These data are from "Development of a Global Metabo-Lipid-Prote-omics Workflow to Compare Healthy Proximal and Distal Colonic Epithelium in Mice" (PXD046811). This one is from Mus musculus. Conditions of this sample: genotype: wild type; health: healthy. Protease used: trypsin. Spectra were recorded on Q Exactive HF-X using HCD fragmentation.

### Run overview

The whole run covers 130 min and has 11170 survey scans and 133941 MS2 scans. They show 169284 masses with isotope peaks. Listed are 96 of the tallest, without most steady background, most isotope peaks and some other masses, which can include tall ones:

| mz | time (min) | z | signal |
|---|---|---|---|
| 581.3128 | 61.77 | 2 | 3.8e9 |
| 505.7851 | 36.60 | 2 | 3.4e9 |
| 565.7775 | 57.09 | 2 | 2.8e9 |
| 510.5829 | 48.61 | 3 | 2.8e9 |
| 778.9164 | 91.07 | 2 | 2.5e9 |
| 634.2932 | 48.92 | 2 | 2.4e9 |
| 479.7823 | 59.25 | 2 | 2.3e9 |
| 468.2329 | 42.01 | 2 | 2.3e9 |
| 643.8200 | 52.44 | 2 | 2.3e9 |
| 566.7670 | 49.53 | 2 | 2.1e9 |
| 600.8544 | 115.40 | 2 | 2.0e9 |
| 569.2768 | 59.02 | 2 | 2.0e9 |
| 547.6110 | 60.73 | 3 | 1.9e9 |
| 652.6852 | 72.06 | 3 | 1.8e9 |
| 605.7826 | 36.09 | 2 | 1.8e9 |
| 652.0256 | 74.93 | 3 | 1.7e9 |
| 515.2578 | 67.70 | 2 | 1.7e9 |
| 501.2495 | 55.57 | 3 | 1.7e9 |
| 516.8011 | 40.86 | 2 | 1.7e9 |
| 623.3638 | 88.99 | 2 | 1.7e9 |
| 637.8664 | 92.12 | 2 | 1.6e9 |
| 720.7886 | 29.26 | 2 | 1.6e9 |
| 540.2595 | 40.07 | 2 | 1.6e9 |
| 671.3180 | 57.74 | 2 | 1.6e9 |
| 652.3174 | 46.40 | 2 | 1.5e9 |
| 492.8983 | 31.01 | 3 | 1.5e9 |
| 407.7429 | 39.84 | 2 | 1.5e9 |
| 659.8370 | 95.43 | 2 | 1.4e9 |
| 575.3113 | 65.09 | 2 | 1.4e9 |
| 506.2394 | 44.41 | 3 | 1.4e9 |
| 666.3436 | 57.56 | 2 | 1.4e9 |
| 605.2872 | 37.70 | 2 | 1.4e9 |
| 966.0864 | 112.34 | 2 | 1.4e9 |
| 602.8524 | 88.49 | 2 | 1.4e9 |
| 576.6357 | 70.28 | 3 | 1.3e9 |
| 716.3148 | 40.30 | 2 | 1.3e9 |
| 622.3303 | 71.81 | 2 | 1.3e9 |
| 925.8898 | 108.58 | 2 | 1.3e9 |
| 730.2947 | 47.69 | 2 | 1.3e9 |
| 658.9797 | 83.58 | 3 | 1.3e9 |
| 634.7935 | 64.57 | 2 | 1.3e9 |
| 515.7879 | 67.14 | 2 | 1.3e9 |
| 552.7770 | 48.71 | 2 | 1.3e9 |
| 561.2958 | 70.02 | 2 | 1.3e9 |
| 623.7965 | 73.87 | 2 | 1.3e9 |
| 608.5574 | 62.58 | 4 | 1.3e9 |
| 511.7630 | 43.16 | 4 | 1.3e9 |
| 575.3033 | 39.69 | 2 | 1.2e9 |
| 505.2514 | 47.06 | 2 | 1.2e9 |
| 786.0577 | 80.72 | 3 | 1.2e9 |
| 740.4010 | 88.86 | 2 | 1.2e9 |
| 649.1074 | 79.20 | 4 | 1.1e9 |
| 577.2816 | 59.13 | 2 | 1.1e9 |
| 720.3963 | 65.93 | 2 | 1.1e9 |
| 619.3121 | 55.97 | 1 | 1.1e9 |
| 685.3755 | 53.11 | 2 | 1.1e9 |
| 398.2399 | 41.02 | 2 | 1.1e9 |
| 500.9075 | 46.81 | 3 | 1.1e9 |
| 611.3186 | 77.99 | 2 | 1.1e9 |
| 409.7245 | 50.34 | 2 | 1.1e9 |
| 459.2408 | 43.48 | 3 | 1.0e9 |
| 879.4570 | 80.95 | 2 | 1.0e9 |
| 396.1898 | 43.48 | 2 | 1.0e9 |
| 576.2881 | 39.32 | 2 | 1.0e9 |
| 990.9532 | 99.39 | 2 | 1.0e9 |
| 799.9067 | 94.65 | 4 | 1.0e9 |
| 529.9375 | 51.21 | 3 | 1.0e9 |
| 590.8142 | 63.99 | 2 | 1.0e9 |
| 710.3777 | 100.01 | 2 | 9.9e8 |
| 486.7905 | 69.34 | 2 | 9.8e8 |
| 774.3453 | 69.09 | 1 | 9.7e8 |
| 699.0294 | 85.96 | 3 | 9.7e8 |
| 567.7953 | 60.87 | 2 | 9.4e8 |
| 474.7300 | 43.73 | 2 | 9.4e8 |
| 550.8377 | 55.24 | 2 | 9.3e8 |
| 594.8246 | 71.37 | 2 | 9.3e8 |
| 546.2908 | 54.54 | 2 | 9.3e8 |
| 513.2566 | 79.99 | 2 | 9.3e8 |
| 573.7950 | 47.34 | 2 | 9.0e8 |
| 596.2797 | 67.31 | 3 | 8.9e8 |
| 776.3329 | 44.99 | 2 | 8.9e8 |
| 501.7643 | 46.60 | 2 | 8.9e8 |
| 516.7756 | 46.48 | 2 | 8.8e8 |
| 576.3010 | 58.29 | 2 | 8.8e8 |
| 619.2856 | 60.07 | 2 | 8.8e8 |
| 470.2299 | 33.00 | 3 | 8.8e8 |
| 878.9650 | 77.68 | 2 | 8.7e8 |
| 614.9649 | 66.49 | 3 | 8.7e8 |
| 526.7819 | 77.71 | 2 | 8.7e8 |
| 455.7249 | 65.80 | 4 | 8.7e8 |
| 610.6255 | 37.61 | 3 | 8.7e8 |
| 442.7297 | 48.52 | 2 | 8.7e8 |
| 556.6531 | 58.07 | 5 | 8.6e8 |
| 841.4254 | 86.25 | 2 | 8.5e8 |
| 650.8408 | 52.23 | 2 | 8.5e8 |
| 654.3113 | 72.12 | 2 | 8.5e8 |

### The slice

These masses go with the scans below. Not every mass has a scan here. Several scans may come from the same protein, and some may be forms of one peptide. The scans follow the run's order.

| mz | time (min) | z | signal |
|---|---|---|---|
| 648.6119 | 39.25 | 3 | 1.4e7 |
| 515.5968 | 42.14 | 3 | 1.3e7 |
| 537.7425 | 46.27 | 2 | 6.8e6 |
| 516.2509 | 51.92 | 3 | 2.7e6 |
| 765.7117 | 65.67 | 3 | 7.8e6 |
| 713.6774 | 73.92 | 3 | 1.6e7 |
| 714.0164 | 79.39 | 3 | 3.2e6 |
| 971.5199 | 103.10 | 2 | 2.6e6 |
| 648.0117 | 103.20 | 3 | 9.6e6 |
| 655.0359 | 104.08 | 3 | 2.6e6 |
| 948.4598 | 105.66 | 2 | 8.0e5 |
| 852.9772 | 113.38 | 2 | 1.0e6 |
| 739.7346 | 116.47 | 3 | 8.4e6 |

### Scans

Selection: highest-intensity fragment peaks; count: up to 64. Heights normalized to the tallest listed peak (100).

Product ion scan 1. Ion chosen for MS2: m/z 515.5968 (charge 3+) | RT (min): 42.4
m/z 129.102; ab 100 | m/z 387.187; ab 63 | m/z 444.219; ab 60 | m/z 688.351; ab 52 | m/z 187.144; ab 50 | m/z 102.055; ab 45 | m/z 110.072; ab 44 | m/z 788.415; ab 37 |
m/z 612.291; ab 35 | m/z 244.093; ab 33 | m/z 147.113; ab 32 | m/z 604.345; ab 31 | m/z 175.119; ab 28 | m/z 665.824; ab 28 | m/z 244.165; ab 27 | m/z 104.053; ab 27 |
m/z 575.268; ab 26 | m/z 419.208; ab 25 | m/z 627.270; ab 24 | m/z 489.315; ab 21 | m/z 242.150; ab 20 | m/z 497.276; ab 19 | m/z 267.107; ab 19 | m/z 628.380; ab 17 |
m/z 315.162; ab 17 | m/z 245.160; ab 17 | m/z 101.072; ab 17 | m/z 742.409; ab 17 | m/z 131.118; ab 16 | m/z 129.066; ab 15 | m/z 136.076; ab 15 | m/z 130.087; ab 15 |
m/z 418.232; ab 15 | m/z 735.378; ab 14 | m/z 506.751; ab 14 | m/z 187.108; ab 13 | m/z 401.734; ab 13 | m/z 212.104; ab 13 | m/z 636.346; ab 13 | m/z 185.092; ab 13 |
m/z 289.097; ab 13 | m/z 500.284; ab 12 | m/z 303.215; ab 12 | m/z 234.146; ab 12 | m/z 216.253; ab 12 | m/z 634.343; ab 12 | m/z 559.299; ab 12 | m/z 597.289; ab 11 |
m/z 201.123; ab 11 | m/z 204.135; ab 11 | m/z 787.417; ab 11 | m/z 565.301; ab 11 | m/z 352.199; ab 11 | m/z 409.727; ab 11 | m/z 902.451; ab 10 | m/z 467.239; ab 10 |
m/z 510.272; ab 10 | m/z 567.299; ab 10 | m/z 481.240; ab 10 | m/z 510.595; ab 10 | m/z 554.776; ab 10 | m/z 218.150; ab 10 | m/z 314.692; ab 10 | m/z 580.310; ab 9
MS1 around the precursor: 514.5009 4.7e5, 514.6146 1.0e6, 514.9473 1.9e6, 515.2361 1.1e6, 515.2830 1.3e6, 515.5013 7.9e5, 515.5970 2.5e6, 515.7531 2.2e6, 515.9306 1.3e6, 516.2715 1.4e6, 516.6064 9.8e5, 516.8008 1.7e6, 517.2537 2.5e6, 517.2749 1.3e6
Assignments: immonium E (102.055), immonium M (104.053), immonium H (110.072), y1 (175.119), a2 (187.144), y4^2 (245.160), y2 (303.215), b3 (352.199), y11^3 (444.219), b4 (481.240), y4 (489.315), b5 (580.310), y10^2 (597.289), y5 (604.345), y11^2 (665.824), y6 (735.378)
What it could be: {"TIHEVTEMDSVKR": 0.99}
Likely interfering peptide: AGDVLEDSPK, 2+, precursor 515.76. Ions: b2 (129.066), y1 (147.113), b3 (244.093), y2 (244.165), y5 (575.268), y6 (688.351), y7 (787.417), y8 (902.451)

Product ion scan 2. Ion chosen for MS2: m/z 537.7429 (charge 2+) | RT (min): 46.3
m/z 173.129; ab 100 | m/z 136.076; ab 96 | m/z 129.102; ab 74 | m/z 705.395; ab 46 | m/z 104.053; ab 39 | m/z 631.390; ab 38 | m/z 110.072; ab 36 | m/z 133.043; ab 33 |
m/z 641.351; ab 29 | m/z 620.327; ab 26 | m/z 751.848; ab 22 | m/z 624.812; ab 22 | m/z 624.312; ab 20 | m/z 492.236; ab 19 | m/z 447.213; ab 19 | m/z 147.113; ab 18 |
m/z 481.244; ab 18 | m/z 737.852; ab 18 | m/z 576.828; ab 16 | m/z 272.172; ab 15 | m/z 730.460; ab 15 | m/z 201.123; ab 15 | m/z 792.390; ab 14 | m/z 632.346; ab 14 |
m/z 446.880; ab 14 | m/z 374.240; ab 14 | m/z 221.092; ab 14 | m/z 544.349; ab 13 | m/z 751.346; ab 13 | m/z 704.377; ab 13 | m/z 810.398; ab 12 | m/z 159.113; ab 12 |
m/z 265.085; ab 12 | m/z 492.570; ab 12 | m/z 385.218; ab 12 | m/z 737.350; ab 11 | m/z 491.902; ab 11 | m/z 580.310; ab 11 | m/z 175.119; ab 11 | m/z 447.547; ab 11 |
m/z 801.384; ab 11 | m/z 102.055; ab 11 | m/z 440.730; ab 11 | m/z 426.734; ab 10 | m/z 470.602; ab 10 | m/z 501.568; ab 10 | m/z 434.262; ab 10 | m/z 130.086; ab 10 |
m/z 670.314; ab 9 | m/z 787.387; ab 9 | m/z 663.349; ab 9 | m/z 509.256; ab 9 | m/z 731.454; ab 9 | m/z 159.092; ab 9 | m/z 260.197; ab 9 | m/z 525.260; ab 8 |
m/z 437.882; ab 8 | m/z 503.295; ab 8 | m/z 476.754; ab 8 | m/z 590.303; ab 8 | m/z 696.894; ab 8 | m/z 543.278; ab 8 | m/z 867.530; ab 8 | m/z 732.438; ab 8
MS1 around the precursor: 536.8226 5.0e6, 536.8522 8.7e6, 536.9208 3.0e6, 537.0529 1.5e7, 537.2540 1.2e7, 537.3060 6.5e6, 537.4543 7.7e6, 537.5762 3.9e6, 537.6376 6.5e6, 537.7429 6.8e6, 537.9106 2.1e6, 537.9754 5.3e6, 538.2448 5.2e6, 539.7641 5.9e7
Relative to scan 1, this peptide measures about 470.30 Da lighter. Shared peaks include scan 1's b4 and b5. Moved by the same mass: that scan's y6 to 265.085 (y2 here).
Assignments: immonium E (102.055), immonium M (104.053), immonium H (110.072), y2 (265.085), b4 (481.244), b5 (580.310), b6-H2O (663.349), b7-H2O (792.390), b7 (810.398)
What it could be: {"TIHEVTEMD": 0.50}

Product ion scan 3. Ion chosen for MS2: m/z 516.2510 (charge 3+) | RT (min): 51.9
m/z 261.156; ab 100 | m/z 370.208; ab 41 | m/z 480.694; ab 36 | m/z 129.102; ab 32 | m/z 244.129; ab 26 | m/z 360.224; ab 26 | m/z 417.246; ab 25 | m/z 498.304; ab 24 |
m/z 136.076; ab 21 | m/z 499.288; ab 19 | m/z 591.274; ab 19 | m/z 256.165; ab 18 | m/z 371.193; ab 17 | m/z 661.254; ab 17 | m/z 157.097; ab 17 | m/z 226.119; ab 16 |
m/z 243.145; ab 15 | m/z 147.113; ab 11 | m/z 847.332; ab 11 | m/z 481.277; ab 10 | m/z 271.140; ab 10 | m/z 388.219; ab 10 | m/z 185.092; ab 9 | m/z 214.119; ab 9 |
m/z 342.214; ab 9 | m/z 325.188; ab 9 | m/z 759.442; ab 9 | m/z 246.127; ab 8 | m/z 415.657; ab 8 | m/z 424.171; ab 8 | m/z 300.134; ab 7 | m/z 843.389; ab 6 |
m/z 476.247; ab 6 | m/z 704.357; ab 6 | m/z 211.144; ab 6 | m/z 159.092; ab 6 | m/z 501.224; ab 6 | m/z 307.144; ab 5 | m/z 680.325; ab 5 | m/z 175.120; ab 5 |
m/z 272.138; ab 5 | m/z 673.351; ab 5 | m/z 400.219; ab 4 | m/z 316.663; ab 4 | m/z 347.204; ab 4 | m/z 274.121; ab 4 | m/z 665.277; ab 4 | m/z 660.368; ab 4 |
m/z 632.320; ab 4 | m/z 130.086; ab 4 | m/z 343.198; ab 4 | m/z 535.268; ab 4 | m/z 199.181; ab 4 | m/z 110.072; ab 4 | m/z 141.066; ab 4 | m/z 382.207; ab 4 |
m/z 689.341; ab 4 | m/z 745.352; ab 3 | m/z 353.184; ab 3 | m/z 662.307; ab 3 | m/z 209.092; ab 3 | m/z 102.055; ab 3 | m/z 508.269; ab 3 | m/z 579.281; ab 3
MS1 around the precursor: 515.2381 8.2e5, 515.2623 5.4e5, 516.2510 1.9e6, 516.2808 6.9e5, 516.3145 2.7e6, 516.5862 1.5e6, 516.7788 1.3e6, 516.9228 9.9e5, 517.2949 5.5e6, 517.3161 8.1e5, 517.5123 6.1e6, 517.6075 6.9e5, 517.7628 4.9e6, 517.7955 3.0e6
Assignments: immonium E (102.055), immonium Y (136.076), y1 (175.120), y3 (347.204), y4 (476.247), b5 (579.281), y5 (591.274), b6 (680.325), y6 (704.357), b7 (843.389)
What it could be: {"KGETYTYIDEATR": 0.90}

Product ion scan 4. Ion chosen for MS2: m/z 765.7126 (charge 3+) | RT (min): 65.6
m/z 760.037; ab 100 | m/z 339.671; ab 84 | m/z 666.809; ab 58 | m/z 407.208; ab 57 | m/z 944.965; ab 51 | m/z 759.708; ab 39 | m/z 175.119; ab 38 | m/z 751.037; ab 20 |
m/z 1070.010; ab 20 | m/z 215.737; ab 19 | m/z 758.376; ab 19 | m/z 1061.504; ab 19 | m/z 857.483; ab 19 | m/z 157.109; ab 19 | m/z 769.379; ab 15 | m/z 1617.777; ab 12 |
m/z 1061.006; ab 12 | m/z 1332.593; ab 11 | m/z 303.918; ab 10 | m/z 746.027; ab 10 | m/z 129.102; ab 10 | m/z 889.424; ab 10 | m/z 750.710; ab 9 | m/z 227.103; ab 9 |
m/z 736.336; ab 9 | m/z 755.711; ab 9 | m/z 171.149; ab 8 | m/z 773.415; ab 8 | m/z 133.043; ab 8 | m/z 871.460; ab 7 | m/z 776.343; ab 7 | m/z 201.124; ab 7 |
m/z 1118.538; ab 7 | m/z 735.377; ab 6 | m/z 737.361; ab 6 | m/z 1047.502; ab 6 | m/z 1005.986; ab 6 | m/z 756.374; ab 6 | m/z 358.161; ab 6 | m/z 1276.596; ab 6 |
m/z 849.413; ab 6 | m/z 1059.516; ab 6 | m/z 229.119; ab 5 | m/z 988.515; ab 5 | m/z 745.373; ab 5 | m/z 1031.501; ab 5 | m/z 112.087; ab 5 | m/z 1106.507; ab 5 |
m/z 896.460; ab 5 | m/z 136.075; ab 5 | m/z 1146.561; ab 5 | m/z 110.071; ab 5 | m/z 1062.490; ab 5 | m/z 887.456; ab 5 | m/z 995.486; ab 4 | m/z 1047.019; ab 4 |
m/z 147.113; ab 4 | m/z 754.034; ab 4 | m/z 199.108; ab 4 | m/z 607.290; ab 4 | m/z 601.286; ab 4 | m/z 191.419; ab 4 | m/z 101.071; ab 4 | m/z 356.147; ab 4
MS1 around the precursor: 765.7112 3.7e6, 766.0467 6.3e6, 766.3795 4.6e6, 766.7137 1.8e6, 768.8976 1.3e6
Assignments: immonium Q (101.071), immonium R-NH3 (112.087), immonium C(cam) (133.043), y1-H2O (157.109), y1 (175.119), internal LD-CO (201.124), internal LD (229.119), y5^2 (339.671), y3 (407.208), b11-H2O^2 (601.286), b7 (758.376), prec-H2O^3 (759.708), prec-NH3^3 (760.037), y13^2 (769.379), y6-NH3 (776.343), b8 (871.460), b16^2 (887.456), y7-NH3 (889.424), b17^2 (944.965), b18^2 (995.486), y18^2 (1005.986), b9 (1031.501), y9-NH3 (1059.516), b19^2 (1061.006), y19-NH3^2 (1061.504), y19^2 (1070.010), y10-NH3 (1146.561), b12 (1276.596), b15 (1617.777)
What it could be: {"RQVSASELC(cam)TSGILDRDTMR": 0.99}

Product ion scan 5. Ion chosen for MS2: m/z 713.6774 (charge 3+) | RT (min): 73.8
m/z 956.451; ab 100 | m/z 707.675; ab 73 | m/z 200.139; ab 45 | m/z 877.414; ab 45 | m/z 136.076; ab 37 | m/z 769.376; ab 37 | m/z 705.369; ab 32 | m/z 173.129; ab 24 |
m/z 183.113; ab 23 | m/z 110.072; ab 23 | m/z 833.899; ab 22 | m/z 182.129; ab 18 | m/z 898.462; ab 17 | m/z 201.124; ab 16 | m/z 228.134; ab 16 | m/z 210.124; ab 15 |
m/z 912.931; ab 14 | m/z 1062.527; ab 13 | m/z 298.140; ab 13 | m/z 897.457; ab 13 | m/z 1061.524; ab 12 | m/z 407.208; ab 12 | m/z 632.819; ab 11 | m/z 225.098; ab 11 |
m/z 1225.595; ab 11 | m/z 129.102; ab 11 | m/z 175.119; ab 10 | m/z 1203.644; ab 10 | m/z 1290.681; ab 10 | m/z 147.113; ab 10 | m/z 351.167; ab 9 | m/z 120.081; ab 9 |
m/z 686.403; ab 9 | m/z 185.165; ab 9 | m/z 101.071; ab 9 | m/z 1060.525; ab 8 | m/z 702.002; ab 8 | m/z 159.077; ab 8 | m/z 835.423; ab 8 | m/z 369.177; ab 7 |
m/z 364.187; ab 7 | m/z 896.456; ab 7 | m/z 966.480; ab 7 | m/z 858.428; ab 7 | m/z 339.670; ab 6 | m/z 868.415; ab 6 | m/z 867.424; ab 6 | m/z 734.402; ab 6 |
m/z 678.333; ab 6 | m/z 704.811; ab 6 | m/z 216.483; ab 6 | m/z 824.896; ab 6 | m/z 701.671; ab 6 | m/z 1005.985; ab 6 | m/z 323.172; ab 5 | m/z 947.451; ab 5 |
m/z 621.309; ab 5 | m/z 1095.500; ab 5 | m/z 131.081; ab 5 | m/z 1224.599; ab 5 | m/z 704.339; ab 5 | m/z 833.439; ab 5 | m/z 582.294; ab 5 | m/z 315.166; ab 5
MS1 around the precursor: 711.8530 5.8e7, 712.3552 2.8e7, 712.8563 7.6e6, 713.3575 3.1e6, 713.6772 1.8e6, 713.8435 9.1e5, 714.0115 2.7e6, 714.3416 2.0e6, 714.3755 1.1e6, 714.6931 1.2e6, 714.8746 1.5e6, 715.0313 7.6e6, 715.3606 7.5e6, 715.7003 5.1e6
Relative to scan 4, this peptide measures about 156.11 Da lighter. Shared peaks include that scan's y1, y3, y5^2, y13^2 and y18^2.
Assignments: a1 (101.071), internal SA-CO (131.081), internal SA (159.077), y1 (175.119), a2 (200.139), b2-H2O (210.124), b2 (228.134), b3-NH3 (298.140), b3 (315.166), y5^2 (339.670), b4-NH3 (369.177), y3 (407.208), y10^2 (582.294), y11^2 (632.819), y5 (678.333), prec-H2O^3 (707.675), y13^2 (769.376), y14-H2O^2 (824.896), y14^2 (833.899), y15-H2O^2 (868.415), y15^2 (877.414), y16^2 (912.931), y17-H2O^2 (947.451), y17^2 (956.451), y18^2 (1005.985)
What it could be: {"QVSASELC(cam)TSGILDRDTMR": 0.99}

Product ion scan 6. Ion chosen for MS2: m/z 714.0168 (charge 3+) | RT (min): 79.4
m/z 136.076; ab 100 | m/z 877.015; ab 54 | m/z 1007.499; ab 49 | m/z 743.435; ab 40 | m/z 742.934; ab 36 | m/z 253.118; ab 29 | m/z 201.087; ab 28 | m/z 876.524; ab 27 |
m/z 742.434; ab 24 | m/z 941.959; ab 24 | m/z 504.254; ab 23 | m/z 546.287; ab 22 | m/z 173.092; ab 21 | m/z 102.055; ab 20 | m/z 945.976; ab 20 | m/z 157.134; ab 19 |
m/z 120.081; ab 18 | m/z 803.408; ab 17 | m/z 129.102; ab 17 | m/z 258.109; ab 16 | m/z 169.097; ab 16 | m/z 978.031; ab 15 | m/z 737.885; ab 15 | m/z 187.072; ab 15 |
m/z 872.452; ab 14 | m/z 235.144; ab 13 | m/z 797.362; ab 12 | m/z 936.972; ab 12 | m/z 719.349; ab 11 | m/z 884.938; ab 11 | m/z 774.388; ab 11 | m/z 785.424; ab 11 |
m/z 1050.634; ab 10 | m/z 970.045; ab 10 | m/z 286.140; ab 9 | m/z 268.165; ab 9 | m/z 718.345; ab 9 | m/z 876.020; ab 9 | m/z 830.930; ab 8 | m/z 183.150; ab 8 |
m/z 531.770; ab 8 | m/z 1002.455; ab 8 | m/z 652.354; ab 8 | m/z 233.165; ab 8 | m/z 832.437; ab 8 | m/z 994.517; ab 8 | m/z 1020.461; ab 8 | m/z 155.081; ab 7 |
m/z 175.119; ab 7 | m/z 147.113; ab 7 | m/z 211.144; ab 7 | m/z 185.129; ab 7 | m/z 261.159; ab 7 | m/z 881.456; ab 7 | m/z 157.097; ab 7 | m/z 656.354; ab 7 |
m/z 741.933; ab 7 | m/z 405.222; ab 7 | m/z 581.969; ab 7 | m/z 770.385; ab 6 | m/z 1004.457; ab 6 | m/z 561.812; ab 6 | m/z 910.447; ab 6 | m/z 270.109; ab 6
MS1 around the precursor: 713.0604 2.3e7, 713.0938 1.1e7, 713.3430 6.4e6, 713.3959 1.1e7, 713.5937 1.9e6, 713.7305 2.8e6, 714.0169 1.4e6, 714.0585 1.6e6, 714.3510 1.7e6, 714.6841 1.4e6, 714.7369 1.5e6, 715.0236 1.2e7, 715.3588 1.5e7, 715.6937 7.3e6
Assignments: immonium E (102.055), immonium Y (136.076), y1 (175.119), y8^2 (504.254), y6 (797.362), y7 (910.447), b10-H2O (1002.455), y8 (1007.499), b10 (1020.461)
What it could be: {"GYKDPATGETIPLYQAMER": 0.90}

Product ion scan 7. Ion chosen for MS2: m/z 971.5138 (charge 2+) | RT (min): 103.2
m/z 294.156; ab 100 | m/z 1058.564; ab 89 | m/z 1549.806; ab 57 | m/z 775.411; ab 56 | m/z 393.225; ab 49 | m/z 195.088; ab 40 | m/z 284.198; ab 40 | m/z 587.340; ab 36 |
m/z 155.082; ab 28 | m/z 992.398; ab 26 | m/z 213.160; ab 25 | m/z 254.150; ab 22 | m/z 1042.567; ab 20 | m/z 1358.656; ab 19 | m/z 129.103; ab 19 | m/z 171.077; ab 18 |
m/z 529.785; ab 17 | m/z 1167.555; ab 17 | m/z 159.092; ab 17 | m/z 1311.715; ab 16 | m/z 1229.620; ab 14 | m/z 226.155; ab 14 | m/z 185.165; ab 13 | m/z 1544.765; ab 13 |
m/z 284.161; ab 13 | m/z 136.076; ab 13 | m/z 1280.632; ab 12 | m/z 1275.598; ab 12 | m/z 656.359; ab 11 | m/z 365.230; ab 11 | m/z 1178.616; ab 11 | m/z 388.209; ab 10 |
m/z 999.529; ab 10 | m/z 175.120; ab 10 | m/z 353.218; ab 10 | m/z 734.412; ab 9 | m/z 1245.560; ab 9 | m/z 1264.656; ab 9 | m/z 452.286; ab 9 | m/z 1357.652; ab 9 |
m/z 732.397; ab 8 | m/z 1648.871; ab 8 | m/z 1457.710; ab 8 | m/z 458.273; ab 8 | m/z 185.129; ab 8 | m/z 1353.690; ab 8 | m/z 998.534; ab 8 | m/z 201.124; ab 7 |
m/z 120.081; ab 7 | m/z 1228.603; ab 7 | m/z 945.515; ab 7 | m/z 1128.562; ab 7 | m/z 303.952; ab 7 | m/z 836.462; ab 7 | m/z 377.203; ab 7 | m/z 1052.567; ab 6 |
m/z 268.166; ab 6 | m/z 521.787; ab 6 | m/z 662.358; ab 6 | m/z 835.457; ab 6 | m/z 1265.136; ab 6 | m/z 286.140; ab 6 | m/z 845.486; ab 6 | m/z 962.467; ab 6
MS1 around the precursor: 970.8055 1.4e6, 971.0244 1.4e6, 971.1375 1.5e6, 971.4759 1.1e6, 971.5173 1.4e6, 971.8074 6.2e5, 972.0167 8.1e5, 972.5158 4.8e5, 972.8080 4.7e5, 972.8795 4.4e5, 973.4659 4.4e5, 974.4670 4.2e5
Assignments: immonium Y (136.076), immonium W (159.092), y1 (175.120), b2 (195.088), b3 (294.156), a4 (365.230), b4 (393.225), y9 (1052.567), y11 (1353.690), y13 (1549.806), y14 (1648.871)
What it could be: {"GHVVPVWDILTSNYVSR": 0.90}
Likely interfering peptide: VLALSVETEYTFPLTEK, 2+, precursor 970.52. Ions: b2 (213.160), b3 (284.198), y3 (377.203), y5 (587.340), y6 (734.412), y7 (835.457), y10 (1228.603), y11 (1357.652)

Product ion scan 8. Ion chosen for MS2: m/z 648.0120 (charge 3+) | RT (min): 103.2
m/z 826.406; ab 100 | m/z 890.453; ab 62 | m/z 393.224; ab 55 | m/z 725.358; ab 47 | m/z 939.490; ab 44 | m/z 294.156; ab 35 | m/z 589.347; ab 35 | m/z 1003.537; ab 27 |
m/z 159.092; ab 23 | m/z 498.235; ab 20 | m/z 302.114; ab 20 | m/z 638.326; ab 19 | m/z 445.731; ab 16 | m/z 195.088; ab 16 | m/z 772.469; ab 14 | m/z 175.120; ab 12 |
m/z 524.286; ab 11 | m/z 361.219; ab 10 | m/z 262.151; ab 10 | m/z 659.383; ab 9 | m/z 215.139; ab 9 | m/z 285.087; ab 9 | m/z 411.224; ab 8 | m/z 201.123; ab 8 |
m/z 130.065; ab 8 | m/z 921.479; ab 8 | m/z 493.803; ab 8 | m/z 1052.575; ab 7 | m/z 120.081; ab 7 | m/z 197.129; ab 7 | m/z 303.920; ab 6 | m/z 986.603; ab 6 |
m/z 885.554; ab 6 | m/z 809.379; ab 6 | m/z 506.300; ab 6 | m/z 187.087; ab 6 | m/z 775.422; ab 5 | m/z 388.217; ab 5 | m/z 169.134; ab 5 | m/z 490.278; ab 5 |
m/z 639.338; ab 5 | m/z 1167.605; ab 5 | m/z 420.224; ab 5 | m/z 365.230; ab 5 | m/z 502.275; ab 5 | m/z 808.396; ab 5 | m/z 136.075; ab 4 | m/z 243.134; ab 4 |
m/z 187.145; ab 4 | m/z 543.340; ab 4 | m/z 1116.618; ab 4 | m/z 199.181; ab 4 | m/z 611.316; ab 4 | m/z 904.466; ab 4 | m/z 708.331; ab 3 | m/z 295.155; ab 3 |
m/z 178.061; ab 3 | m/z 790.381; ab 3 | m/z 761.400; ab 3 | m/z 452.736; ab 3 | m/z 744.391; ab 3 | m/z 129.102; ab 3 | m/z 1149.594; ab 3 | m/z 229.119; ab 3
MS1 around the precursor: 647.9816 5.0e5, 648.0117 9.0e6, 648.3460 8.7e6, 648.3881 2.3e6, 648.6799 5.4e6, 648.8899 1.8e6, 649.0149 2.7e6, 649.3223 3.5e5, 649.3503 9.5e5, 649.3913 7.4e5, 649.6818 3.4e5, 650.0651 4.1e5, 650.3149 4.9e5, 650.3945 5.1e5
The same neutral mass as scan 7, in a different charge state and at about the same time. The peaks in common include that scan's b2, b3, b4, y1 and y9.
Assignments: immonium Y (136.075), immonium W (159.092), internal VP-CO (169.134), y1 (175.120), internal LT-CO (187.145), b2 (195.088), internal VP (197.129), internal DI-CO (201.123), internal LT (215.139), internal DI (229.119), y2 (262.151), b3 (294.156), internal WD (302.114), y3 (361.219), a4 (365.230), b7^2 (388.217), b4 (393.224), b8^2 (445.731), b5 (490.278), internal PVWD (498.235), b9^2 (502.275), y4 (524.286), b6 (589.347), internal PVWDI (611.316), y5 (638.326), y6-NH3 (708.331), y6 (725.358), b7 (775.422), y7-H2O (808.396), y7-NH3 (809.379), y7 (826.406), b8 (890.453), y8-H2O (921.479), y8 (939.490), b9 (1003.537), y9 (1052.575), b10 (1116.618), y10-H2O (1149.594), y10 (1167.605)
What it could be: {"GHVVPVWDILTSNYVSR": 0.99}

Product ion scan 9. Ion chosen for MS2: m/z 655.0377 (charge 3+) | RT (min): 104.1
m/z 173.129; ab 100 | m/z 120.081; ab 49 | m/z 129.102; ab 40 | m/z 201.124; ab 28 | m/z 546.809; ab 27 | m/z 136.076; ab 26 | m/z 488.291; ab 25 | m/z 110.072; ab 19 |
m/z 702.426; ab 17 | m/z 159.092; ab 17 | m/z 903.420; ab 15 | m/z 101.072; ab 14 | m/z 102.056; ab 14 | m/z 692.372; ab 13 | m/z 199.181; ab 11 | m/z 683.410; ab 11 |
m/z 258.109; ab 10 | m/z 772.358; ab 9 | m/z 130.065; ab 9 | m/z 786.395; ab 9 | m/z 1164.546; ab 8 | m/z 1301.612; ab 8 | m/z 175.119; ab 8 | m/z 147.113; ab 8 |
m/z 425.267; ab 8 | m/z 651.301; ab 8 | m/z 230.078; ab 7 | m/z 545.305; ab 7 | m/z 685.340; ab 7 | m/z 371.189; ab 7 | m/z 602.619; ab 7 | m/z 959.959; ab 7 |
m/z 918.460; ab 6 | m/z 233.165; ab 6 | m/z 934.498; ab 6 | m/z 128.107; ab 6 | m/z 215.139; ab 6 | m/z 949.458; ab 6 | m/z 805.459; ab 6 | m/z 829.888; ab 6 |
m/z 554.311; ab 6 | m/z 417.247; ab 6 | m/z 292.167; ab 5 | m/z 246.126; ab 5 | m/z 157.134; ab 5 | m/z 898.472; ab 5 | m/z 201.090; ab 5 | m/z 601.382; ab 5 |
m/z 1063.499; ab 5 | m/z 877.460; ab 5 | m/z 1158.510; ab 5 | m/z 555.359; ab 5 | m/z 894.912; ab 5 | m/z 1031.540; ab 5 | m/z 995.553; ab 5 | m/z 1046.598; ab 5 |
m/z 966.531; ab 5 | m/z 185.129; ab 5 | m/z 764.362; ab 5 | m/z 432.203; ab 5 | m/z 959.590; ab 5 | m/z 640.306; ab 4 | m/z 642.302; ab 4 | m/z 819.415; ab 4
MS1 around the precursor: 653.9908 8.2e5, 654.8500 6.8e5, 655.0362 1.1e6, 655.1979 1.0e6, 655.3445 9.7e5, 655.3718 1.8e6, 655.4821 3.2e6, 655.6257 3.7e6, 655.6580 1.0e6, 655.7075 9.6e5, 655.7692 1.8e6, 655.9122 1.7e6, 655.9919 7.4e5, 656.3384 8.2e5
Assignments: immonium Q (101.072), immonium E (102.056), immonium F (120.081), y1-H2O (129.102), y1 (147.113), y4 (488.291), b5 (555.359), y5 (601.382), b6 (683.410), y6 (702.426), y10 (1046.598)
What it could be: {"KELLAQFSSGSLTLPMLK": 0.90}
Likely interfering peptide: FFHPDQWAELFQAAGAK, 3+, precursor 654.99. Ions: y5 (417.247), b3 (432.203), y6 (545.305), y7 (692.372), y8 (805.459), y9 (934.498), b9 (1158.510)

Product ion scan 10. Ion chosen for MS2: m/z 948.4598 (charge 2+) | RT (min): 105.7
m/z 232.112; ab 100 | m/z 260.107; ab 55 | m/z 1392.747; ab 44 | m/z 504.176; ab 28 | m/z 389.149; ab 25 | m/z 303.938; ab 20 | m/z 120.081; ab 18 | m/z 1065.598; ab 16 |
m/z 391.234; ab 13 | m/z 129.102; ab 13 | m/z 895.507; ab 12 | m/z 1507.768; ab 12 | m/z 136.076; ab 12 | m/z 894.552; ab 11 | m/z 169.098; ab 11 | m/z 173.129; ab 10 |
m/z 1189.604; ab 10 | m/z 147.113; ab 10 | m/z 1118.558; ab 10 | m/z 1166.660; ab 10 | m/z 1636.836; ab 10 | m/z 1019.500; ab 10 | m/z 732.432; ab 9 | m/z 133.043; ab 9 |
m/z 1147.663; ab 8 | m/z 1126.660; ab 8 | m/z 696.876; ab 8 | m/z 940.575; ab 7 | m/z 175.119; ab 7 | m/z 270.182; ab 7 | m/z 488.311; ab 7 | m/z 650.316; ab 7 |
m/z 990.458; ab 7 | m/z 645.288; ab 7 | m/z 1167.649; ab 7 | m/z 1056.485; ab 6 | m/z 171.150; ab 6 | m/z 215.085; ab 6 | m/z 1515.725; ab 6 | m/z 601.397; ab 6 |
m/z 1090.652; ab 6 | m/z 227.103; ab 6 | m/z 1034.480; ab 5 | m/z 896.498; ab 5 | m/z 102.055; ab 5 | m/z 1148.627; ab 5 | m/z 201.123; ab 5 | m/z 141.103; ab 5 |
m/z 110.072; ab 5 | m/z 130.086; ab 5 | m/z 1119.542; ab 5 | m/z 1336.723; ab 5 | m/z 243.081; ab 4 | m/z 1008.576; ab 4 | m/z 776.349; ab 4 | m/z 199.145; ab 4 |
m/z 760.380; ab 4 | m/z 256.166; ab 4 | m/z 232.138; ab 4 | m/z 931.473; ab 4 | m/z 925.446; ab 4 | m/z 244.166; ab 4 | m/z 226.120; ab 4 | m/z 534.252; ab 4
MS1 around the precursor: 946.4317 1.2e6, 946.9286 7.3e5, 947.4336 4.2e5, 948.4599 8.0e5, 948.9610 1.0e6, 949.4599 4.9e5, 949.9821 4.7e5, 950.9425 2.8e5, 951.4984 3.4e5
Assignments: immonium E (102.055), y1-H2O (129.102), y1-NH3 (130.086), a1 (133.043), immonium Y (136.076), y1 (147.113), internal PE (227.103), a2 (232.112), b2 (260.107), b3 (389.149), y4 (488.311), b4 (504.176), y5 (601.397), y12^2 (696.876), y6 (732.432), y7 (895.507), y8 (1008.576), y9 (1065.598), y10-H2O (1148.627), y10 (1166.660), y12 (1392.747), y13 (1507.768), y14 (1636.836)
What it could be: {"C(cam)VEDPETGLYMLEIVK": 0.99}

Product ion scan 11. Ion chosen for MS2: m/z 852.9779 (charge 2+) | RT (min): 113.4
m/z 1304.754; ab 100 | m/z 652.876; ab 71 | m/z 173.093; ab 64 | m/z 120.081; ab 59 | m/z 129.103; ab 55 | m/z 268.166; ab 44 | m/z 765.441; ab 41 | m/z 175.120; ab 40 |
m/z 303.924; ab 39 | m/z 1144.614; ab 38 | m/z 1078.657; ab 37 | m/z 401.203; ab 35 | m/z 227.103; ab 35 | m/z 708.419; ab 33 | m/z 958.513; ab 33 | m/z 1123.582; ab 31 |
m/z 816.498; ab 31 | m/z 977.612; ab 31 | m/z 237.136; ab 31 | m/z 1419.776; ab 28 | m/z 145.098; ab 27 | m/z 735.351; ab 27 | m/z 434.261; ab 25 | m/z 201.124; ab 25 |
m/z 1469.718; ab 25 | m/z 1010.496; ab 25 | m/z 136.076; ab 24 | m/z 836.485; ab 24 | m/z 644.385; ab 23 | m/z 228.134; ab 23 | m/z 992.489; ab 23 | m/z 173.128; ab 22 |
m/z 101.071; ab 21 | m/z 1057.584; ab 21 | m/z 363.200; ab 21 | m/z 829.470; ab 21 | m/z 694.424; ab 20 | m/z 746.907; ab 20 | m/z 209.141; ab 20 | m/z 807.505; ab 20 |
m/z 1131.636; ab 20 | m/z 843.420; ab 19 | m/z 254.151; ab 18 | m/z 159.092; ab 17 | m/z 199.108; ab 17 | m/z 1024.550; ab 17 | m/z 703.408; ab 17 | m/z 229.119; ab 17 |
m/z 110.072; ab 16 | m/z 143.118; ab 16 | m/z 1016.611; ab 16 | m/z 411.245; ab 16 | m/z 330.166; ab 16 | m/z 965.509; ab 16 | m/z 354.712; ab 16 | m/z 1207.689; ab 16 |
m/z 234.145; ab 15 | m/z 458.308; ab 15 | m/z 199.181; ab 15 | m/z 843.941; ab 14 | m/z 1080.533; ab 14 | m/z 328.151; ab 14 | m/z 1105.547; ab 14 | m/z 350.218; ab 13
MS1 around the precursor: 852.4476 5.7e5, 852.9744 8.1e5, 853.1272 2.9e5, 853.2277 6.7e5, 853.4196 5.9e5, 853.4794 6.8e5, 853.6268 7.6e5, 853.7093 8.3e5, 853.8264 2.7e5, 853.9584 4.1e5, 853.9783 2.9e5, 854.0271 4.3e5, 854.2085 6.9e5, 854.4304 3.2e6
Assignments: immonium F (120.081), y1-H2O (129.103), a2 (145.098), b2 (173.093), y2 (234.145), b3-H2O (268.166), internal PET (328.151), internal TID (330.166), b4 (401.203), y4 (434.261), y12^2 (652.876), y6 (694.424), y7 (807.505), y9 (977.612), y10 (1078.657), y11 (1207.689), y12 (1304.754), y13 (1419.776)
What it could be: {"ATIDPETGLLFLSLSK": 0.99}
Likely interfering peptide: GLGTDEDSILNLLTSR, 2+, precursor 852.45. Ions: y1 (175.120), b3 (228.134), y3 (363.200), y6 (703.408), y7 (816.498), y9 (1016.611), y10 (1131.636)

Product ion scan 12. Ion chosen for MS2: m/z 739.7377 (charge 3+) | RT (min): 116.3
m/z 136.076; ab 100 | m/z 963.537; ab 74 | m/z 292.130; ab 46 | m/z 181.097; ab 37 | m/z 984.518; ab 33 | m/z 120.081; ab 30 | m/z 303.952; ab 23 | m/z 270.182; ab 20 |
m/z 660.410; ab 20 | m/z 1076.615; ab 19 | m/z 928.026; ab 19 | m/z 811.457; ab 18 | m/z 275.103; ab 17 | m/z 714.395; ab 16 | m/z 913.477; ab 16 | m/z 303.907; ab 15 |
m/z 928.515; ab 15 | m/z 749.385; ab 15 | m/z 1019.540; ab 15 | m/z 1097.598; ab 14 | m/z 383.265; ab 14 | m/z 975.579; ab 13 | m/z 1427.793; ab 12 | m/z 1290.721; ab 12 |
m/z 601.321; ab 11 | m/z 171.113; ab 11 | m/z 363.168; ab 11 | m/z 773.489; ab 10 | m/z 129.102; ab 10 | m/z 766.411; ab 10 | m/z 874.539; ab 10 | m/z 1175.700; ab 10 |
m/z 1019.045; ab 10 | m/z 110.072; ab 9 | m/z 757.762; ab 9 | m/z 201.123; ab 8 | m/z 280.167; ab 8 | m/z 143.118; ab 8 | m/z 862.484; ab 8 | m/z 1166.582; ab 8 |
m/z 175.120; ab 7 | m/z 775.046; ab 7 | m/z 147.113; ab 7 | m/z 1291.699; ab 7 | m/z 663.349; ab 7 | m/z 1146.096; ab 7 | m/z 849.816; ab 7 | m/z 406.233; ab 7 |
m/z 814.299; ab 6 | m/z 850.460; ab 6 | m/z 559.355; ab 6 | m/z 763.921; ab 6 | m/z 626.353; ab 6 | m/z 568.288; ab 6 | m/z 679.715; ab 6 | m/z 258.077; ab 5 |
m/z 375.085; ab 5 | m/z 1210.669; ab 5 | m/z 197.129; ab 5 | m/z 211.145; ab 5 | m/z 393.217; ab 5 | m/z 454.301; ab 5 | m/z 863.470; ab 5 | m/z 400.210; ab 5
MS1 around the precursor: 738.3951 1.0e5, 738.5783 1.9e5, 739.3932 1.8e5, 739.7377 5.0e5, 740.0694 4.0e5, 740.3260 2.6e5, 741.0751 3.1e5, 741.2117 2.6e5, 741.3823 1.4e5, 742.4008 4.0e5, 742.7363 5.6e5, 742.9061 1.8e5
Assignments: immonium H (110.072), immonium Y (136.076), y1 (175.120), internal TV (201.123), b2-NH3 (275.103), b2 (292.130), b3 (363.168), y5 (559.355), y6 (660.410), y13^2 (714.395), y14^2 (763.921), y7 (773.489), y16-NH3^2 (862.484), y8 (874.539), y18^2 (928.026), y19^2 (963.537), y9 (975.579), y20-NH3^2 (1019.045), y20-NH3^2 13C (1019.540), y10 (1076.615), y11 (1175.700), y12 (1290.721), y13 (1427.793)
What it could be: {"YQAGGLTVHDVTTTLTSLLAR": 0.99}
Likely interfering peptide: GLVLIAFSQYLQK, 2+, precursor 740.43. Ions: y1 (147.113), b2 (171.113), b3 (270.182), b4 (383.265), y6 (766.411), y7 (913.477), y8 (984.518), y9 (1097.598)

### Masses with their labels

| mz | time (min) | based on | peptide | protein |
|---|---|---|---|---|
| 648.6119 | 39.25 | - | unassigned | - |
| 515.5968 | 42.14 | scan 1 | TIHEVTEMDSVKR | Eppk1 |
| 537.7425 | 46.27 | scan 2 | TIHEVTEMD (uncertain) | Eppk1, if the peptide is right |
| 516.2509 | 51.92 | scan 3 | KGETYTYIDEATR | Eppk1 |
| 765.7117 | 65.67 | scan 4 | RQVSASELC(cam)TSGILDRDTMR | Eppk1 |
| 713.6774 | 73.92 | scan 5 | QVSASELC(cam)TSGILDRDTMR | Eppk1 |
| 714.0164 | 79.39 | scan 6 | GYKDPATGETIPLYQAMER | Eppk1 |
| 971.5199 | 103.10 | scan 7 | GHVVPVWDILTSNYVSR | Eppk1 |
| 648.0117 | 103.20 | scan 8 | GHVVPVWDILTSNYVSR | Eppk1 |
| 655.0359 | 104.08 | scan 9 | KELLAQFSSGSLTLPMLK | Eppk1 |
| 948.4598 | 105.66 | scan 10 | C(cam)VEDPETGLYMLEIVK | Eppk1 |
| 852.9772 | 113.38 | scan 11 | ATIDPETGLLFLSLSK | Eppk1 |
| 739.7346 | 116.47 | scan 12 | YQAGGLTVHDVTTTLTSLLAR | Eppk1 |

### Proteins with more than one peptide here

- Scans 1, 3, 4, 5, 6, 7, 8, 9, 10, 11 and 12: 10 peptides of Epiplakin (Eppk1, Q8R0W0). These scans cover residues 1754-1782, 1985-2003, 2483-2503, 2551-2568, 2702-2721, 2729-2741, 6136-6152 and 6532-6547 of its 6548 residues. Scan 2 may belong here too.